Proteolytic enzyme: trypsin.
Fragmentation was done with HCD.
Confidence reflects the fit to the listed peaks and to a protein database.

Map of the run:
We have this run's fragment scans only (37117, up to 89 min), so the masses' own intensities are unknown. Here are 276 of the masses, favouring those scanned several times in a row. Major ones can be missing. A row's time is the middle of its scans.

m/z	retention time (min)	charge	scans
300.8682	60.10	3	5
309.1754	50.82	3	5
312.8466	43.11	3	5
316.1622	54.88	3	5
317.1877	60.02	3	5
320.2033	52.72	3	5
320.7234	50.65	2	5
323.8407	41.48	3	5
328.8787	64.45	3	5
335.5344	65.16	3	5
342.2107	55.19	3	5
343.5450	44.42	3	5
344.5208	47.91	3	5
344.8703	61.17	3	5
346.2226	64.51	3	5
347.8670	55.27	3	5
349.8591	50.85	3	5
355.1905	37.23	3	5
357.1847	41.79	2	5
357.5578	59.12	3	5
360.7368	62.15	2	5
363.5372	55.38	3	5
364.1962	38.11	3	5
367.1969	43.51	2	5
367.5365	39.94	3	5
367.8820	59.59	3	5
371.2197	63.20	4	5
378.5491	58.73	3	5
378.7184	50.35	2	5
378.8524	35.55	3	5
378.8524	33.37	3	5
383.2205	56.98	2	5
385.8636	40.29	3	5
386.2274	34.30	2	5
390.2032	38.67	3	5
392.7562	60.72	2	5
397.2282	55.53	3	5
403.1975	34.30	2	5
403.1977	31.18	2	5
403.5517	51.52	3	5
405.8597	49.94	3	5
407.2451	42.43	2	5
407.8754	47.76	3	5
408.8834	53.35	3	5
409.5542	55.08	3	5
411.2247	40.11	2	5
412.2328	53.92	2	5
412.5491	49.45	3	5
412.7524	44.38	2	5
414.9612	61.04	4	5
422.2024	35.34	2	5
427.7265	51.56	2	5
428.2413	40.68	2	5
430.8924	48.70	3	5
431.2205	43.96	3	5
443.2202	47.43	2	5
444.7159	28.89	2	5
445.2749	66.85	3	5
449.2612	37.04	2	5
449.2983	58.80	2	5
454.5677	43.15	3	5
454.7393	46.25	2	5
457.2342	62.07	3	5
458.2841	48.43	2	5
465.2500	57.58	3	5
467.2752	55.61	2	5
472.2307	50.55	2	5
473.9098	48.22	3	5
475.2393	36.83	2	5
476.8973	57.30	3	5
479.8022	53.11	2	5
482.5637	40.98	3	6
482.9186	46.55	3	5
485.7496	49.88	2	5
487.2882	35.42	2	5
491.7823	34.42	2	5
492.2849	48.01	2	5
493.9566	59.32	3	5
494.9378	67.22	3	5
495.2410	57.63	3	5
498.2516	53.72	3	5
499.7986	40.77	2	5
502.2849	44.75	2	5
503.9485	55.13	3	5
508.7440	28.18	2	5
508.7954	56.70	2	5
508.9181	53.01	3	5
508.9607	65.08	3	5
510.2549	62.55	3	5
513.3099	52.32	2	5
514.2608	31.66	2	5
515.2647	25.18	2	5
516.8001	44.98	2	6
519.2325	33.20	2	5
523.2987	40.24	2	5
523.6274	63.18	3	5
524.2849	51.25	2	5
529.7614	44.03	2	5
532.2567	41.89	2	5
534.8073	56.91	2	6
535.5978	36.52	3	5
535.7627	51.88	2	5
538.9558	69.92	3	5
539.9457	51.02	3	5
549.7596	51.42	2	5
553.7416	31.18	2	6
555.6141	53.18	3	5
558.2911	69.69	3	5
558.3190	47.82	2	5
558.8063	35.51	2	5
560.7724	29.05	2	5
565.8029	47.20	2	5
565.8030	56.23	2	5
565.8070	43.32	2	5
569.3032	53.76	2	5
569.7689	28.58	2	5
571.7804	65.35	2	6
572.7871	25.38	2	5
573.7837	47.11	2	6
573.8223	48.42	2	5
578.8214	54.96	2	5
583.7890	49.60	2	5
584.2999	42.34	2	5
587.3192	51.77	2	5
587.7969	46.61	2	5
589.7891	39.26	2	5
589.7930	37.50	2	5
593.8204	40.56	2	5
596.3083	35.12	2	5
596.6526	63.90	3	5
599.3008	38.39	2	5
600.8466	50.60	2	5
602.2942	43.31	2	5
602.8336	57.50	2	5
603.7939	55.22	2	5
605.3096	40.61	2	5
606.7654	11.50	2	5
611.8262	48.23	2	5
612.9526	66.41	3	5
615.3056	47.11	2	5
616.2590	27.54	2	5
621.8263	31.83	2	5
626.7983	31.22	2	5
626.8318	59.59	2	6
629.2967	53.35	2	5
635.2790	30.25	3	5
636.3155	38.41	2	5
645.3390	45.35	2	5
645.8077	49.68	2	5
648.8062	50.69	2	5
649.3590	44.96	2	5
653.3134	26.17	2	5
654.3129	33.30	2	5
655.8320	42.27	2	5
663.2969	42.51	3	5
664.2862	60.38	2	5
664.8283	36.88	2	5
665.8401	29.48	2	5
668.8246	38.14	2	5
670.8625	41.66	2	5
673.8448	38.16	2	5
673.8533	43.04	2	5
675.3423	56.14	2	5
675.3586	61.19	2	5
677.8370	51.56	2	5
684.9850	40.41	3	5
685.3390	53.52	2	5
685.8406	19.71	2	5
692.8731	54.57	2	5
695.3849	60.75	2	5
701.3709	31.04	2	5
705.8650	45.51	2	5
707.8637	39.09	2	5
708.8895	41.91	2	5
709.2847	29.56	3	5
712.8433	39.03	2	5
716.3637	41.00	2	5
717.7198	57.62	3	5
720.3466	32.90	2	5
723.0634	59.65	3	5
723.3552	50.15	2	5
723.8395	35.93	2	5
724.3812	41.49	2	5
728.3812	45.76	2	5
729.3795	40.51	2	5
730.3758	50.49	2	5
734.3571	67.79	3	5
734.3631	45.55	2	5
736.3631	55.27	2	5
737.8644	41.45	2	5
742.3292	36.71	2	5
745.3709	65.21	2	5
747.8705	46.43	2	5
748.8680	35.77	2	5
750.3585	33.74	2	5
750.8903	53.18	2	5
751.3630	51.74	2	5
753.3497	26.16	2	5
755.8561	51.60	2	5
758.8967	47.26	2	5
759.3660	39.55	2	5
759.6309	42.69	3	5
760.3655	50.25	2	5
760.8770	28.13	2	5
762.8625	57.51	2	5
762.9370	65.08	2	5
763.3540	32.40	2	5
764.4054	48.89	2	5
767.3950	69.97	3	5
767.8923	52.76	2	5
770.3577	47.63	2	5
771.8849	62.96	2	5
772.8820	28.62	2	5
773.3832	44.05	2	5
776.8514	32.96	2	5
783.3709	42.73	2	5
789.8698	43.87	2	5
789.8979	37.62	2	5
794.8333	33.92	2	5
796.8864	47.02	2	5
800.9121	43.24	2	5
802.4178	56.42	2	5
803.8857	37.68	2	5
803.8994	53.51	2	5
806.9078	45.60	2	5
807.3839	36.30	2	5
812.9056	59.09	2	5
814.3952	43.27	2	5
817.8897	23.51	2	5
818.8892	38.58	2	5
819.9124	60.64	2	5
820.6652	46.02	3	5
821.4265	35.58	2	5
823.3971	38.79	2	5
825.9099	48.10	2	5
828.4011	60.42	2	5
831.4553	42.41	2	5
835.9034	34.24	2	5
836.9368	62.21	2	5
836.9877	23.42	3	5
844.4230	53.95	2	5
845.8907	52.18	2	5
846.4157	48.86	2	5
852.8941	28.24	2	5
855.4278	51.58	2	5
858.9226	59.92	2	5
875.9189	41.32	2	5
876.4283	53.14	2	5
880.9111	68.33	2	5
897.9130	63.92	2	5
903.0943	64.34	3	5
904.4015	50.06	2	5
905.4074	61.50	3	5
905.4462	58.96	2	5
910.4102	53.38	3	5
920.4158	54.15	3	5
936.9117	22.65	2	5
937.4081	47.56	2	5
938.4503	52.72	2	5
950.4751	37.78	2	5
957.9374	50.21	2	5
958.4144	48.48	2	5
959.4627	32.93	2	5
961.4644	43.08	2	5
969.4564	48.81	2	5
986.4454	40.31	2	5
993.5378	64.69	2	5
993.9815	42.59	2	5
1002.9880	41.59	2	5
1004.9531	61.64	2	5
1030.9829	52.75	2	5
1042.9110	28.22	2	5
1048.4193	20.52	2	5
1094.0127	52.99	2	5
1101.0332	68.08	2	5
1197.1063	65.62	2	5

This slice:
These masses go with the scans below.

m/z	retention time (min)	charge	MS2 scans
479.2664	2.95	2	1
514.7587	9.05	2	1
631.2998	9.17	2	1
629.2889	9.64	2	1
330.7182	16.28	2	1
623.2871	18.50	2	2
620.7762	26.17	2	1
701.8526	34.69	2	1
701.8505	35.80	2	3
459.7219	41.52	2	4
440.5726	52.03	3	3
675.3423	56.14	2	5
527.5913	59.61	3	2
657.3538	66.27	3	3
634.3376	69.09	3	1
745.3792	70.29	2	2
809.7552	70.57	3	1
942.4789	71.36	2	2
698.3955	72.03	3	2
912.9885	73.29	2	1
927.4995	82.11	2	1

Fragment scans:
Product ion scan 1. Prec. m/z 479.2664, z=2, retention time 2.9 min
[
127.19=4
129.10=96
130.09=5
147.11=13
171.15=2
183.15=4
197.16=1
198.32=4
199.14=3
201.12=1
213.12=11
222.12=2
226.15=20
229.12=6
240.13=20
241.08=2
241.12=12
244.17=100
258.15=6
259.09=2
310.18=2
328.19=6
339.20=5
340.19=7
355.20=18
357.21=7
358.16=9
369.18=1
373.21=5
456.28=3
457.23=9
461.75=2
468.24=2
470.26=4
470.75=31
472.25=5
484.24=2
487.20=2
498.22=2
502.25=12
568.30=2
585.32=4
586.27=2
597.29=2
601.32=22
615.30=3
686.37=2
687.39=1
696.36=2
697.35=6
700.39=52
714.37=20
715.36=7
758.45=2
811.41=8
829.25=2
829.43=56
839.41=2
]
Rank 1: KEVVEEPK - 0.99
Ion assignments: 244.17 is y2, 129.10 is y1-H2O, 829.43 is y7, 700.39 is y6, 470.75 is p-NH3(2+), 601.32 is y5, 240.13 is b2-H2O, 714.37 is b6, 226.15 is y2-H2O, 355.20 is y3-H2O, 147.11 is y1, 241.12 is b2-NH3, 502.25 is y4, 457.23 is int(EVVE), 358.16 is int(VEE), 811.41 is b7, 357.21 is b3, 340.19 is b3-NH3, 697.35 is b6-NH3, 229.12 is int(EV), 328.19 is int(EVV), 258.15 is b2, 130.09 is y1-NH3, 339.20 is b3-H2O, 373.21 is y3, 585.32 is b5, 470.26 is p-H2O(2+), 199.14 is int(VV), 456.28 is b4, 696.36 is b6-H2O, 484.24 is y4-H2O, 686.37 is a6, 310.18 is int(EVV-H2O), 568.30 is b5-NH3, 259.09 is int(EE), 171.15 is int(VV-CO), 241.08 is int(EE-H2O), 201.12 is int(EV-CO)

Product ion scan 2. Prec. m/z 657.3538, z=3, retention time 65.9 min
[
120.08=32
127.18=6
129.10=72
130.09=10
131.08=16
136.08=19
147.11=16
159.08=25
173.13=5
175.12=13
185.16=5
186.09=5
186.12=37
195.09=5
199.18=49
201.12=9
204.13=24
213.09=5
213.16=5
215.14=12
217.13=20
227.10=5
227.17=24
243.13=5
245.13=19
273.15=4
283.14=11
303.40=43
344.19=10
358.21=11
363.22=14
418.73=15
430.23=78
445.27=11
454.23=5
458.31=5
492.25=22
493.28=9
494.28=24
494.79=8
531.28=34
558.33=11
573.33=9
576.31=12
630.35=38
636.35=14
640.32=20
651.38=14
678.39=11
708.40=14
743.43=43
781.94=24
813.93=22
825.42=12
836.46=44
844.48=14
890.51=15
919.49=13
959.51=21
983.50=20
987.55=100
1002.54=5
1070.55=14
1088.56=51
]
Rank 1: ASGKPPLGQM(ox)PFLVTPEGK - 0.50; or ASGKPPLGQM(ox)PFIVTPEGK - 0.50
Mass alone cannot separate the I and L versions.
Ion assignments, taking the likeliest candidate: 987.55 is y9, 430.23 is y4, 129.10 is y1-H2O, 836.46 is b9, 743.43 is y7, 630.35 is y6, 186.12 is y2-H2O, 531.28 is y5, 120.08 is imm F, 159.08 is b2, 494.28 is y9(2+), 204.13 is y2, 492.25 is b10(2+), 813.93 is y15(2+), 983.50 is b10, 217.13 is int(PF-CO), 640.32 is int(PPLGQM(ox)), 245.13 is int(PF), 147.11 is y1, 131.08 is a2, 890.51 is y8, 418.73 is b9(2+), 651.38 is b7, 708.40 is b8, 363.22 is y7-H2O(2+), 919.49 is b10-CH4SO, 558.33 is int(PFLVT), 358.21 is int(PFL), 344.19 is b4, 130.09 is y1-NH3, 493.28 is int(PPLGQ), 201.12 is int(VT), 173.13 is int(VT-CO), 227.10 is int(PE), 213.16 is int(LV), 186.09 is int(GQ), 185.16 is int(LV-CO), 273.15 is int(SGK)

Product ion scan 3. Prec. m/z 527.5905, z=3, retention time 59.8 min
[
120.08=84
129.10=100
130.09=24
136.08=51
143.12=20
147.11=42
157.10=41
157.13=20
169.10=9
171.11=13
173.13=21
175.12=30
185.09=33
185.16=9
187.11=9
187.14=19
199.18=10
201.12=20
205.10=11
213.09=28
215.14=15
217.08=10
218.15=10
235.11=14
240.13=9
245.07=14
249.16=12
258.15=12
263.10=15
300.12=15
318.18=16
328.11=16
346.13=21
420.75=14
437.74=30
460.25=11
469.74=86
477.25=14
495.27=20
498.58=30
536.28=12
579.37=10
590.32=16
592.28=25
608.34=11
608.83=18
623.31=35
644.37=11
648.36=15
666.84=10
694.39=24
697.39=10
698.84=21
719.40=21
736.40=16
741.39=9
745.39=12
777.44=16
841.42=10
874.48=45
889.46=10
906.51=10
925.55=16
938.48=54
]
Rank 1: SPDETLPM(ox)DYLKR - 0.99
Ion assignments: 469.74 is y7(2+), 938.48 is y7, 136.08 is imm Y, 874.48 is y7-CH4SO, 157.10 is a2, 185.09 is b2, 175.12 is y1, 498.58 is y12(3+), 437.74 is y7-CH4SO(2+), 694.39 is y5, 346.13 is int(DET), 698.84 is y11(2+), 328.11 is int(DET-H2O), 300.12 is b3, 579.37 is y4, 666.84 is y11-CH4SO(2+), 841.42 is y6

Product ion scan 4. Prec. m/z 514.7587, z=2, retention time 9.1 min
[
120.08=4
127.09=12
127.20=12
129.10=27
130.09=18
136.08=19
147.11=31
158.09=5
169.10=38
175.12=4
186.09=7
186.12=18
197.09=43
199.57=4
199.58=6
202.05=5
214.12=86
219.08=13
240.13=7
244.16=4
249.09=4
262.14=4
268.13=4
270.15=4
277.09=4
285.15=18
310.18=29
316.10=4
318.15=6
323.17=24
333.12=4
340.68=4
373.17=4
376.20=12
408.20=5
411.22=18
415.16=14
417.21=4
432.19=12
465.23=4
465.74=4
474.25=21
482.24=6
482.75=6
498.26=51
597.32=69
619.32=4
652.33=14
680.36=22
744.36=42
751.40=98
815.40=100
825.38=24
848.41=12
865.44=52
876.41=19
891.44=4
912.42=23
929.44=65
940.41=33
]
Rank 1: VNAM(ox)VSTYK - 0.99
Ion assignments: 815.40 is y7, 751.40 is y7-CH4SO, 214.12 is b2, 597.32 is y5, 929.44 is y8, 865.44 is y8-CH4SO, 498.26 is y4, 197.09 is b2-NH3, 744.36 is y6, 147.11 is y1, 310.18 is y2, 129.10 is y1-H2O, 912.42 is y8-NH3, 680.36 is y6-CH4SO, 136.08 is imm Y, 186.12 is a2, 130.09 is y1-NH3, 411.22 is y3, 285.15 is b3, 415.16 is b4-NH3, 219.08 is int(AM(ox)), 376.20 is y7-CH4SO(2+), 432.19 is b4, 186.09 is int(NA), 318.15 is int(AM(ox)V), 408.20 is y7(2+), 158.09 is int(NA-CO), 465.23 is y8(2+), 333.12 is int(NAM(ox)), 268.13 is b3-NH3

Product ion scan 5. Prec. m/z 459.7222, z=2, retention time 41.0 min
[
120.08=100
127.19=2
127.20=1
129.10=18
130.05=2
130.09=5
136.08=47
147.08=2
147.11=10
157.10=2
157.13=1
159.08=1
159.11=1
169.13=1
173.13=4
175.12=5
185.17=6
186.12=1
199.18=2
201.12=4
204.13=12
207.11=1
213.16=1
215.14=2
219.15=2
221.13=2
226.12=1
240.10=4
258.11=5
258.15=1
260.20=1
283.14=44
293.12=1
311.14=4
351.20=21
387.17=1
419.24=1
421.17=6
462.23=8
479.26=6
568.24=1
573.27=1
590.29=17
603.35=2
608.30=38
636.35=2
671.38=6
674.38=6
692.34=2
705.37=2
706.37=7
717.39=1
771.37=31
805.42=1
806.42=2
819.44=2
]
Rank 1: FYEQFGK - 0.99
Ion assignments: 120.08 is imm F, 136.08 is imm Y, 283.14 is a2, 608.30 is y5, 771.37 is y6, 351.20 is y3, 129.10 is y1-H2O, 590.29 is y5-H2O, 204.13 is y2, 147.11 is y1, 462.23 is y4-NH3, 421.17 is int(YEQ), 479.26 is y4, 258.11 is int(EQ), 130.09 is y1-NH3, 311.14 is b2, 240.10 is int(EQ-H2O), 186.12 is y2-H2O, 568.24 is b4, 293.12 is int(YE)

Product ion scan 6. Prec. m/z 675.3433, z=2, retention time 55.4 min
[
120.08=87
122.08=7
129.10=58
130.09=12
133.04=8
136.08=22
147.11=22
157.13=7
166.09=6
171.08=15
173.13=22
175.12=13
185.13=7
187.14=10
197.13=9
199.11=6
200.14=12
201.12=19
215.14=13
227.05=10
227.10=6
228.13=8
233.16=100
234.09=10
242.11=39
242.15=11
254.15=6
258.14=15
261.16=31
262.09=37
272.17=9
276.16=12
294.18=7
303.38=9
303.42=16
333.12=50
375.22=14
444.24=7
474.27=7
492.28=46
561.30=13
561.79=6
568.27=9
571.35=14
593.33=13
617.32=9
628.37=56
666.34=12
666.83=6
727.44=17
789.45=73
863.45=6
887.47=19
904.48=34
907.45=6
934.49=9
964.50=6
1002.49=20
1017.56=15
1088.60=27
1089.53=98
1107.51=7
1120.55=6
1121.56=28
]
Rank 1: FLSDC(cam)VGPVVEK - 0.99
Ion assignments: 233.16 is a2, 1089.53 is y10, 120.08 is imm F, 129.10 is y1-H2O, 628.37 is y6, 261.16 is b2, 147.11 is y1, 173.13 is int(LS-CO), 1002.49 is y9, 887.47 is y8, 201.12 is int(LS), 727.44 is y7, 258.14 is y2-H2O, 571.35 is y5, 375.22 is y3, 666.34 is p-H2O(2+), 130.09 is y1-NH3, 276.16 is y2, 197.13 is int(PV), 133.04 is imm C(cam), 444.24 is y8(2+), 254.15 is int(VGP), 666.83 is p-NH3(2+)

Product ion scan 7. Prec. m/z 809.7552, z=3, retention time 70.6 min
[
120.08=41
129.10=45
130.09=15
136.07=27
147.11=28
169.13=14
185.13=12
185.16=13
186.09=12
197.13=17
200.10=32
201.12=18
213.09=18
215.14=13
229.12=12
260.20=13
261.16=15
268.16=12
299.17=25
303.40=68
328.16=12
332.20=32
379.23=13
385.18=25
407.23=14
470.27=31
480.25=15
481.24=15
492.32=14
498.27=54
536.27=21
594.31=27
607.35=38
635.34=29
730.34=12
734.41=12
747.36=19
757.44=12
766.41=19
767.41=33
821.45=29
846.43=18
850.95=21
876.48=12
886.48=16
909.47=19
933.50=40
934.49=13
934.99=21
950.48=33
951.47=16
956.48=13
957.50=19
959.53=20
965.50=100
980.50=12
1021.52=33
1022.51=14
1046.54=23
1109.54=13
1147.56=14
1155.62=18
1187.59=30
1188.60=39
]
Rank 1: AQQGIPPLALDSSQAESVVEM(ox)LK - 0.99
Ion assignments: 965.50 is y18(2+), 498.27 is b5, 129.10 is y1-H2O, 933.50 is y18-CH4SO(2+), 607.35 is int(PPLALD), 1021.52 is y9, 950.48 is y8, 200.10 is b2, 470.27 is a5, 821.45 is y7, 635.34 is y5, 147.11 is y1, 385.18 is b4, 299.17 is int(QGI), 536.27 is y4, 886.48 is y8-CH4SO, 130.09 is y1-NH3, 480.25 is b5-H2O, 481.24 is b5-NH3, 407.23 is y3, 492.32 is int(PPLAL), 260.20 is y2, 956.48 is y18-H2O(2+), 379.23 is int(PPLA), 328.16 is b3, 734.41 is y6, 876.48 is b9, 268.16 is int(GIP)

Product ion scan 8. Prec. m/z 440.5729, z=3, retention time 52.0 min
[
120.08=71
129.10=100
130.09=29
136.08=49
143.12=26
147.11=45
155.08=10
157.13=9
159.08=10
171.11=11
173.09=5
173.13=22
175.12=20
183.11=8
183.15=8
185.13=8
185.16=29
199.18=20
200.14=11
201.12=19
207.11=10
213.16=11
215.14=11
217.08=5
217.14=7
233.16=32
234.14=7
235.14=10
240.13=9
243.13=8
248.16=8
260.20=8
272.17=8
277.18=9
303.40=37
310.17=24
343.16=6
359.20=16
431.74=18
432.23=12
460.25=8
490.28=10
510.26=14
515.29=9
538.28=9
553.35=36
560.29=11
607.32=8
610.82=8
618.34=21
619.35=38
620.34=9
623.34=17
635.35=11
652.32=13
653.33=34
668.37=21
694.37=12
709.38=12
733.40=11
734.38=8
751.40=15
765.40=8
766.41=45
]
Rank 1: KAPSNQALEAYK - 0.90
Ion assignments: 129.10 is y1-H2O, 136.08 is imm Y, 147.11 is y1, 130.09 is y1-NH3, 310.17 is y2, 623.34 is y5, 510.26 is y4, 200.14 is b2, 183.11 is b2-NH3

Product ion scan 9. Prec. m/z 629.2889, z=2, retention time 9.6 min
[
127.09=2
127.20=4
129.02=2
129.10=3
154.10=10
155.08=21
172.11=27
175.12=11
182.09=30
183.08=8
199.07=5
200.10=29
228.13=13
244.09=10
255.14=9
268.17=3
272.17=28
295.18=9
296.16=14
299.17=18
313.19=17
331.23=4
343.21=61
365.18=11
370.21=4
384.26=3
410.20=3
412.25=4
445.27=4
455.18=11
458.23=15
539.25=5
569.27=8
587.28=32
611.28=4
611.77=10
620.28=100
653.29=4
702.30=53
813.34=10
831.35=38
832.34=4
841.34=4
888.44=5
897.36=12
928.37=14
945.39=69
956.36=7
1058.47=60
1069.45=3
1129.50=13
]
Rank 1: QALNEDEDAPR - 0.99
Ion assignments: 620.28 is p-H2O(2+), 945.39 is y8, 343.21 is y3, 1058.47 is y9, 702.30 is y6, 831.35 is y7, 587.28 is y5, 182.09 is b2-H2O, 200.10 is b2, 272.17 is y2, 172.11 is a2, 299.17 is int(ALN), 313.19 is b3, 458.23 is y4, 296.16 is b3-NH3, 928.37 is y8-NH3, 228.13 is int(LN), 1129.50 is y10, 897.36 is b8-H2O, 175.12 is y1, 244.09 is int(NE), 813.34 is y7-H2O, 255.14 is y2-NH3, 295.18 is b3-H2O, 569.27 is y5-H2O, 183.08 is b2-NH3, 539.25 is b5-NH3, 653.29 is b6-H2O, 410.20 is b4-NH3

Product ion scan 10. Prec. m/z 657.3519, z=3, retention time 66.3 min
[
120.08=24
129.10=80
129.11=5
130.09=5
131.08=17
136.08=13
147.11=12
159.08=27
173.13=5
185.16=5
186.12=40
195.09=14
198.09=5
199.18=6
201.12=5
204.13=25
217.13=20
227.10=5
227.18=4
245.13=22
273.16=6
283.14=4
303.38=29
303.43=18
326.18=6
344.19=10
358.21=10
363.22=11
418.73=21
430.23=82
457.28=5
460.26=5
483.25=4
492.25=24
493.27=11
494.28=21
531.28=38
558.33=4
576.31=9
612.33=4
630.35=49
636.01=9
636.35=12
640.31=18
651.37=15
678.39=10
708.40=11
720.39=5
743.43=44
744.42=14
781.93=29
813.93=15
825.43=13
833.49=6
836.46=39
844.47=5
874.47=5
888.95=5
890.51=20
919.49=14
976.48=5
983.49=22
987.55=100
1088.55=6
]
Rank 1: ASGKPPLGQM(ox)PFLVTPEGK - 0.50; or ASGKPPLGQM(ox)PFIVTPEGK - 0.50
Mass alone cannot separate the I and L versions.
Ion assignments, taking the likeliest candidate: 987.55 is y9, 430.23 is y4, 129.10 is y1-H2O, 630.35 is y6, 743.43 is y7, 186.12 is y2-H2O, 836.46 is b9, 531.28 is y5, 781.93 is y15-CH4SO(2+), 159.08 is b2, 204.13 is y2, 120.08 is imm F, 492.25 is b10(2+), 245.13 is int(PF), 983.49 is b10, 494.28 is y9(2+), 418.73 is b9(2+), 890.51 is y8, 217.13 is int(PF-CO), 640.31 is int(PPLGQM(ox)), 131.08 is a2, 813.93 is y15(2+), 651.37 is b7, 919.49 is b10-CH4SO, 636.35 is p-CH4SO(3+) M+1, 147.11 is y1, 493.27 is int(PPLGQ), 708.40 is b8, 363.22 is y7-H2O(2+), 358.21 is int(PFL), 344.19 is b4, 636.01 is p-CH4SO(3+), 273.16 is int(SGK), 326.18 is b4-H2O, 227.10 is int(PE), 457.28 is int(PFLV), 198.09 is b3-H2O, 130.09 is y1-NH3, 201.12 is int(VT), 173.13 is int(VT-CO), 720.39 is b14(2+), 483.25 is b10-H2O(2+), 612.33 is y6-H2O, 558.33 is int(PFLVT)

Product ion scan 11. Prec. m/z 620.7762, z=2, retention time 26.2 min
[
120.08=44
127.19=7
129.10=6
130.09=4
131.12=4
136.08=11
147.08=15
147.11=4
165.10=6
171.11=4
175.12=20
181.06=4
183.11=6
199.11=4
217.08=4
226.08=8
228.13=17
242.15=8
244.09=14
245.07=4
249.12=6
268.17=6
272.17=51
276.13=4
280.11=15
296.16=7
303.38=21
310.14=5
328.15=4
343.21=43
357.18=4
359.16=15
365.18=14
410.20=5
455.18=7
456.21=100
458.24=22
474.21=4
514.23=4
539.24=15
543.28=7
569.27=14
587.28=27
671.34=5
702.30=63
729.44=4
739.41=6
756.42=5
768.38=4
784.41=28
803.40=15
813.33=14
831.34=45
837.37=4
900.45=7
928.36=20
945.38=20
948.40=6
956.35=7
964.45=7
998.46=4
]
Against scan 9, the neutral mass is about 17.03 Da lighter. Recurring here: that scan's y1, y2, y3, y4, y5, y6, y7 and y8. Moved by the same mass: that scan's b3 to 296.16.
Rank 1: (pyro)-QALNEDEDAPR - 0.99
Ion assignments: 702.30 is y6, 272.17 is y2, 831.34 is y7, 343.21 is y3, 587.28 is y5, 458.24 is y4, 945.38 is y8, 175.12 is y1, 928.36 is y8-NH3, 228.13 is int(LN), 539.24 is b5, 244.09 is int(NE), 813.33 is y7-H2O, 569.27 is y5-H2O, 226.08 is int(NE-H2O), 296.16 is b3, 268.17 is a3, 410.20 is b4, 357.18 is int(LNE), 217.08 is int(ED-CO), 245.07 is int(ED)

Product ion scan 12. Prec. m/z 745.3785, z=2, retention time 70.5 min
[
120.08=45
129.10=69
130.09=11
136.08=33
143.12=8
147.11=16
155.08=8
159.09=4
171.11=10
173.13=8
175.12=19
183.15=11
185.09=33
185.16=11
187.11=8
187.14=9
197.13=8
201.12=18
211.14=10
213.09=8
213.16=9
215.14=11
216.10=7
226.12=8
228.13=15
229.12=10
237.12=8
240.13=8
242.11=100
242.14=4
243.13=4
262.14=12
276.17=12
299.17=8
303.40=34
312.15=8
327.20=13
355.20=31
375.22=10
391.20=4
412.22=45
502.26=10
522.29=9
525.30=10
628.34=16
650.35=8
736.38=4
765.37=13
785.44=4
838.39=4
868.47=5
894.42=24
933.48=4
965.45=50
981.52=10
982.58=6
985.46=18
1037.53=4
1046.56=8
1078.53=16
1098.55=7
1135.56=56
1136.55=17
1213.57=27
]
Rank 1: no reliable match

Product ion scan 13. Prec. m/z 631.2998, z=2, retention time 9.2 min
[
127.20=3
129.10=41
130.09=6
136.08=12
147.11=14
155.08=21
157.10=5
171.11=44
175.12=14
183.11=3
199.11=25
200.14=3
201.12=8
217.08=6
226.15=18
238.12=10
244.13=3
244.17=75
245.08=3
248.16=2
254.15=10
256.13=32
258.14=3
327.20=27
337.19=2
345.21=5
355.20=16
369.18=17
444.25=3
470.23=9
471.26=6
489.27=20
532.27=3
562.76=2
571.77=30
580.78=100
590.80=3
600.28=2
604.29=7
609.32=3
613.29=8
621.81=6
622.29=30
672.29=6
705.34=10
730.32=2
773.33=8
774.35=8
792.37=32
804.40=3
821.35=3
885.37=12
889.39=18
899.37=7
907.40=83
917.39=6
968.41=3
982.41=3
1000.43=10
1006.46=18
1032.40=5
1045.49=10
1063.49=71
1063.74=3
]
Rank 1: TPGVDSTDSGTPK - 0.99
Ion assignments: 580.78 is y12(2+), 907.40 is y9, 244.17 is y2, 1063.49 is y11, 171.11 is a2, 129.10 is y1-H2O, 792.37 is y8, 256.13 is b3, 571.77 is y12-H2O(2+), 622.29 is p-H2O(2+), 327.20 is y3-H2O, 199.11 is b2, 155.08 is int(PG), 489.27 is y5, 226.15 is y2-H2O, 889.39 is y9-H2O, 1006.46 is y10, 369.18 is int(PGVD), 355.20 is b4, 147.11 is y1, 1045.49 is y11-H2O, 254.15 is int(PGV), 238.12 is b3-H2O, 1000.43 is b11-H2O, 705.34 is y7, 470.23 is b5, 773.33 is b8, 899.37 is b10-H2O, 130.09 is y1-NH3, 217.08 is int(TD), 471.26 is y5-H2O, 917.39 is b10, 157.10 is int(GV), 345.21 is y3, 337.19 is b4-H2O

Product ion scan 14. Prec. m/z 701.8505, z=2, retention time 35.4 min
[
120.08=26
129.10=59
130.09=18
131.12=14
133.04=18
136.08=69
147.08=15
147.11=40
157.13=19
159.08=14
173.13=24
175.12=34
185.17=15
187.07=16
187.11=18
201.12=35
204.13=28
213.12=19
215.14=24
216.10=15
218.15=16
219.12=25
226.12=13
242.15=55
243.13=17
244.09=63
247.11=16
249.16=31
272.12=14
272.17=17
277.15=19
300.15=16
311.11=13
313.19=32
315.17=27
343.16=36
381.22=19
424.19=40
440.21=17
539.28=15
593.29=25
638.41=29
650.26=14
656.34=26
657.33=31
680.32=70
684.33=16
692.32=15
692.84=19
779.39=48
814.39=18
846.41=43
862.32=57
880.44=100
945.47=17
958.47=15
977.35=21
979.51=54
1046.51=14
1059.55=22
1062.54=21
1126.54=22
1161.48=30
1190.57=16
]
Rank 1: (ac)-AVSGTVTSYNPHK - 0.99
Ion assignments: 136.08 is imm Y, 129.10 is y1-H2O, 846.41 is y7, 147.11 is y1, 381.22 is y3, 692.84 is p-H2O(2+), 213.12 is b2, 130.09 is y1-NH3, 440.21 is b5-H2O, 945.47 is y8, 300.15 is b3, 1190.57 is y11, 539.28 is b6-H2O, 1046.51 is y9

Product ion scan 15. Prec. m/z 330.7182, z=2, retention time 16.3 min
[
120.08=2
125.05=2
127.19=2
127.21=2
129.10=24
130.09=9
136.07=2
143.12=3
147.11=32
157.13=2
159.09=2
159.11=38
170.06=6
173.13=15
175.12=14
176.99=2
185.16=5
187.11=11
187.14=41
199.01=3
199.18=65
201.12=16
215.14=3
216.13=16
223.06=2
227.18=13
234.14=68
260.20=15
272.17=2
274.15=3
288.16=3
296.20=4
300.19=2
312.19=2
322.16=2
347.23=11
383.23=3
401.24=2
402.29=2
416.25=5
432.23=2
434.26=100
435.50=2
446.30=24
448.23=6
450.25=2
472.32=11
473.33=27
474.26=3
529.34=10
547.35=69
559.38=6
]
Rank 1: no reliable match

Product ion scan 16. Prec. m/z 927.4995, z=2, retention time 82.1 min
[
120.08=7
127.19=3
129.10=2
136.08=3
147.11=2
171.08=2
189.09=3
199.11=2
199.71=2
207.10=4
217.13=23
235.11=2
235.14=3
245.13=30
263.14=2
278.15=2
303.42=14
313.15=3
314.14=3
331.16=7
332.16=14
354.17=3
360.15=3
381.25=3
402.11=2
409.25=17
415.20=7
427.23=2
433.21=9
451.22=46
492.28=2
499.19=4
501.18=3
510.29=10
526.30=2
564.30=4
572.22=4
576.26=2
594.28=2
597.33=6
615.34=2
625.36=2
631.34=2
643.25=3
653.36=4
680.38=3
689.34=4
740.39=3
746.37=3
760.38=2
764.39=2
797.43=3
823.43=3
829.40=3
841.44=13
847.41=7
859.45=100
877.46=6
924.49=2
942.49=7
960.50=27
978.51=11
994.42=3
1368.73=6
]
Rank 1: no reliable match

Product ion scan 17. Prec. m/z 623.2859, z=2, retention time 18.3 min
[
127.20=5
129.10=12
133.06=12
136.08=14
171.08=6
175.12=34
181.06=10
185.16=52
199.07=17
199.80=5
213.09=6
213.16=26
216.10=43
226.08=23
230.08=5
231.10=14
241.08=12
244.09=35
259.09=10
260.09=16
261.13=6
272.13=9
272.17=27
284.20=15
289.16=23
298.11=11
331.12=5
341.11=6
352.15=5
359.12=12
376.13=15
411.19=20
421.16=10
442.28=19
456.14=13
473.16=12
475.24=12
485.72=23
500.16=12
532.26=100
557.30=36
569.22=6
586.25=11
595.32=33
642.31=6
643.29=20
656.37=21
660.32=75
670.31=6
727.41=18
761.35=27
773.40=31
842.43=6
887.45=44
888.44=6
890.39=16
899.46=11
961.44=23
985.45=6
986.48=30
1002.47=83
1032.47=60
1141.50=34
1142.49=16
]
Rank 1: NEDNLQGWNR - 0.99
Ion assignments: 532.26 is y4, 1002.47 is y8, 660.32 is y5, 887.45 is y7, 216.10 is a2, 244.09 is b2, 175.12 is y1, 773.40 is y6, 289.16 is y2, 226.08 is b2-H2O, 643.29 is y5-NH3, 456.14 is b4-NH3, 359.12 is b3, 475.24 is y3, 473.16 is b4, 586.25 is b5, 272.13 is y2-NH3, 569.22 is b5-NH3, 341.11 is b3-H2O, 985.45 is y8-NH3, 331.12 is a3, 230.08 is int(DN)

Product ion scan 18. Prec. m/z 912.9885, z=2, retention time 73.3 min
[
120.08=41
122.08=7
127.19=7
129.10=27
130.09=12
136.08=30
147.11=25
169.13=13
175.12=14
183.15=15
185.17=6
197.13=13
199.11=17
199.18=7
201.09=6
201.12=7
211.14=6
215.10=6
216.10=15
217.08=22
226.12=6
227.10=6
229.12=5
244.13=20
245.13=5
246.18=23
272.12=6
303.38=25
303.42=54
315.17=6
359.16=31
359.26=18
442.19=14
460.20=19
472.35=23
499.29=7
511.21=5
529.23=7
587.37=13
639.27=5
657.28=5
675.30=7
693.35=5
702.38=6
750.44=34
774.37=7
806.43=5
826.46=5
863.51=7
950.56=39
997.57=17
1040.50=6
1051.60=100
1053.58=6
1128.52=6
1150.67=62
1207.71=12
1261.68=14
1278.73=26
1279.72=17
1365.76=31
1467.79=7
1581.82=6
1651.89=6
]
Rank 1: SGVDTSQVTSIYDLLVK - 0.99
Ion assignments: 1051.60 is y9, 1150.67 is y10, 950.56 is y8, 750.44 is y6, 359.16 is b4, 1365.76 is y12, 136.08 is imm Y, 129.10 is y1-H2O, 1278.73 is y11, 147.11 is y1, 472.35 is y4, 246.18 is y2, 217.08 is int(DT), 244.13 is b3, 460.20 is b5, 359.26 is y3, 216.10 is int(SQ), 1261.68 is y11-NH3, 442.19 is b5-H2O, 587.37 is y5, 130.09 is y1-NH3, 863.51 is y7, 201.12 is int(VT), 529.23 is b6-H2O, 675.30 is b7, 774.37 is b8, 215.10 is int(VD), 1581.82 is y14, 315.17 is int(SQV), 226.12 is b3-H2O, 272.12 is int(GVD), 229.12 is int(DL), 657.28 is b7-H2O

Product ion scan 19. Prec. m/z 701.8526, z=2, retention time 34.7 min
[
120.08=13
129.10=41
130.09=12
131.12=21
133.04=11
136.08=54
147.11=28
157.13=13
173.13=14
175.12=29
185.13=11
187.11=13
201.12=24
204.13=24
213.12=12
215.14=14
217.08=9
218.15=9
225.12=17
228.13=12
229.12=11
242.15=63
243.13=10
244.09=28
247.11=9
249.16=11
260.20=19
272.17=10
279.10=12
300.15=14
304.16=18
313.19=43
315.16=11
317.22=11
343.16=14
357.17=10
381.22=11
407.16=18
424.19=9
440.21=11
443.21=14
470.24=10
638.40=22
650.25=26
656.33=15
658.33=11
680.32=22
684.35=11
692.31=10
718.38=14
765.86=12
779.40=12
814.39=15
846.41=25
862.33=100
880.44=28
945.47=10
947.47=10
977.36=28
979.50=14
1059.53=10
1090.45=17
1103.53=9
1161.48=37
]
Same precursor as scan 14. The peaks in common include that scan's b2, b3, y1, y3, y7 and y8.
Rank 1: (ac)-AVSGTVTSYNPHK - 0.99
Ion assignments: 136.08 is imm Y, 129.10 is y1-H2O, 147.11 is y1, 846.41 is y7, 300.15 is b3, 213.12 is b2, 130.09 is y1-NH3, 440.21 is b5-H2O, 185.13 is a2, 658.33 is b7, 381.22 is y3, 357.17 is b4, 945.47 is y8, 1103.53 is y10

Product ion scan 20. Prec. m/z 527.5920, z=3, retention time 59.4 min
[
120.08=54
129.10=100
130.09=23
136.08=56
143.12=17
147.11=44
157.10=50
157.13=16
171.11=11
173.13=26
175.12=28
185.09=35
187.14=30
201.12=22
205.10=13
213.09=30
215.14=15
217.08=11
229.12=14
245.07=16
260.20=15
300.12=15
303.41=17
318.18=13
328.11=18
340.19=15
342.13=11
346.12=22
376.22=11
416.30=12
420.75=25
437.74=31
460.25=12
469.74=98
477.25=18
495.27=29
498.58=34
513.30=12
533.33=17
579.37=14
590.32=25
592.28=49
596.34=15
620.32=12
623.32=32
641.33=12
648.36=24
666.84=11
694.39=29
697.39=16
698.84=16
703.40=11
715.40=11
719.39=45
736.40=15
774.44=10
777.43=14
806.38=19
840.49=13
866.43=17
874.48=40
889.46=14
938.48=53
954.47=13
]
Same precursor as scan 3 and at about the same time. The peaks in common include that scan's b2, b3, y1, y5, y7, y7(2+), y11(2+) and y12(3+).
Rank 1: SPDETLPM(ox)DYLKR - 0.99
Ion assignments: 469.74 is y7(2+), 136.08 is imm Y, 938.48 is y7, 157.10 is a2, 874.48 is y7-CH4SO, 185.09 is b2, 498.58 is y12(3+), 437.74 is y7-CH4SO(2+), 694.39 is y5, 175.12 is y1, 346.12 is int(DET), 328.11 is int(DET-H2O), 698.84 is y11(2+), 300.12 is b3, 416.30 is y3, 641.33 is y10(2+), 666.84 is y11-CH4SO(2+), 342.13 is int(PDE)
Probable co-eluting peptide: RGYTNVDALDVTQK, 3+, precursor 527.27. Ions: 147.11 is y1, 376.22 is y3, 590.32 is y5, 592.28 is b5, 703.40 is y6, 774.44 is y7, 806.38 is b7, 889.46 is y8

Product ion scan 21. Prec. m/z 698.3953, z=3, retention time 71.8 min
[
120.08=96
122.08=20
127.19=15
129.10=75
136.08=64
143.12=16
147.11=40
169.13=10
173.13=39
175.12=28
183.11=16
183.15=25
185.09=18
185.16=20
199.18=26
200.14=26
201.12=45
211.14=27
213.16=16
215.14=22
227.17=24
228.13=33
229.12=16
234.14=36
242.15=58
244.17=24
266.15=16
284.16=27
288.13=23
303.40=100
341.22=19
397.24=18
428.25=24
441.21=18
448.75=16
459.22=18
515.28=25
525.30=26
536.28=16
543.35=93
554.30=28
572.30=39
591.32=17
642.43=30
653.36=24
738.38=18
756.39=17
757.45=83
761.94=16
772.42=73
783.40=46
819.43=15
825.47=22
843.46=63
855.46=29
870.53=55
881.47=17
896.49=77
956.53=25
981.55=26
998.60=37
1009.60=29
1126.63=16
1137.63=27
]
Rank 1: NLRNDVALLQLAGSISPSPK - 0.99
Ion assignments: 896.49 is b8, 129.10 is y1-H2O, 772.42 is y8, 843.46 is y9, 242.15 is int(LAG), 783.40 is b7, 147.11 is y1, 228.13 is b2, 855.46 is y17(2+), 1137.63 is b10, 200.14 is a2, 981.55 is y19-NH3(2+), 956.53 is y10, 515.28 is y5, 244.17 is y2, 428.25 is y4, 448.75 is b8(2+)

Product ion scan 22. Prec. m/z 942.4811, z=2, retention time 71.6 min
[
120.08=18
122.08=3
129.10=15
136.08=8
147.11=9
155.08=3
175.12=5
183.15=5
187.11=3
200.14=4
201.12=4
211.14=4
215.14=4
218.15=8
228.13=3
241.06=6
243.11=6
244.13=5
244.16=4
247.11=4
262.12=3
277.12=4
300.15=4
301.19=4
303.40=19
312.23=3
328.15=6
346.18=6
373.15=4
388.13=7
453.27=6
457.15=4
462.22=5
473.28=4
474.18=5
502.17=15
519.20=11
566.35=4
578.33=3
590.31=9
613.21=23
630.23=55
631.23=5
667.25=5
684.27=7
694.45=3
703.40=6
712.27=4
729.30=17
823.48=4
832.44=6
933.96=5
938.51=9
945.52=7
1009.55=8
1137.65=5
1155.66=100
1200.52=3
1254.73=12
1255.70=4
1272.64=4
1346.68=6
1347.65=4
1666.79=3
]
Rank 1: C(pyrocam)PFNQVPILEIKEDAK - 0.75
Ion assignments: 1155.66 is y10, 630.23 is b5, 613.21 is b5-NH3, 120.08 is imm F, 729.30 is b6, 502.17 is b4, 129.10 is y1-H2O, 1254.73 is y11, 147.11 is y1, 590.31 is y5, 218.15 is y2, 945.52 is y8, 388.13 is b3, 832.44 is y7, 703.40 is y6, 453.27 is int(PILE), 243.11 is int(NQ), 241.06 is b2, 1137.65 is y10-H2O, 474.18 is a4, 183.15 is int(PI-CO), 462.22 is y4, 933.96 is p-NH3(2+), 211.14 is int(PI), 712.27 is b6-NH3, 201.12 is y2-NH3, 566.35 is int(PILEI), 200.14 is y2-H2O, 694.45 is int(PILEIK), 262.12 is int(FN), 578.33 is y10(2+), 228.13 is int(QV), 1666.79 is b14

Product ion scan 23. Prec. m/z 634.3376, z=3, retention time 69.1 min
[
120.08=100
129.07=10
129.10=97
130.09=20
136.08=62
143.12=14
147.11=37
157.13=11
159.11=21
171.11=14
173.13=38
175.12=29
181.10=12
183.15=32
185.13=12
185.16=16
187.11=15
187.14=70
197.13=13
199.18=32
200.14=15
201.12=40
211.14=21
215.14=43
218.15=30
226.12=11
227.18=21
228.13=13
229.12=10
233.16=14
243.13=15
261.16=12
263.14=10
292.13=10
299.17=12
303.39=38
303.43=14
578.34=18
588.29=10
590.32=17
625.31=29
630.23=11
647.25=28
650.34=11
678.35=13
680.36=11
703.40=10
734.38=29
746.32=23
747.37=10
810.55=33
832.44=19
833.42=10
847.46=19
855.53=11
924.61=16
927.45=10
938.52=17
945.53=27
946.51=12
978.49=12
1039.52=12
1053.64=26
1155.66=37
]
Rank 1: C(cam)PFNQVPILEIKEDAK - 0.90
Ion assignments: 120.08 is imm F, 129.10 is y1-H2O, 201.12 is y2-NH3, 1155.66 is y10, 147.11 is y1, 218.15 is y2, 647.25 is b5, 945.53 is y8, 746.32 is b6, 130.09 is y1-NH3, 832.44 is y7, 578.34 is y10(2+), 590.32 is y5, 200.14 is y2-H2O, 630.23 is b5-NH3, 833.42 is b14-H2O(2+), 703.40 is y6

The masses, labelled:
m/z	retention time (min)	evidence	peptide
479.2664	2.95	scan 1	KEVVEEPK
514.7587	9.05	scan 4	VNAM(ox)VSTYK
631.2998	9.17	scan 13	TPGVDSTDSGTPK
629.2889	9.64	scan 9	QALNEDEDAPR
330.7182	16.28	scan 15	unassigned
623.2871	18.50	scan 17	NEDNLQGWNR
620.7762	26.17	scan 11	(pyro)-QALNEDEDAPR
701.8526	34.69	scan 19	(ac)-AVSGTVTSYNPHK
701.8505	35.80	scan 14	(ac)-AVSGTVTSYNPHK
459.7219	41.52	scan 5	FYEQFGK
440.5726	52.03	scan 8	KAPSNQALEAYK
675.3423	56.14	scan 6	FLSDC(cam)VGPVVEK
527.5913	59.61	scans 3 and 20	SPDETLPM(ox)DYLKR
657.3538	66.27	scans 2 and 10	ASGKPPLGQM(ox)PFLVTPEGK (I or L uncertain)
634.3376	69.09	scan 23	C(cam)PFNQVPILEIKEDAK
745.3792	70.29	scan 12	unassigned
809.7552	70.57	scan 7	AQQGIPPLALDSSQAESVVEM(ox)LK
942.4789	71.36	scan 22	C(pyrocam)PFNQVPILEIKEDAK (uncertain)
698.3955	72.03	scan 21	NLRNDVALLQLAGSISPSPK
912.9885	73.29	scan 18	SGVDTSQVTSIYDLLVK
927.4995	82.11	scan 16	unassigned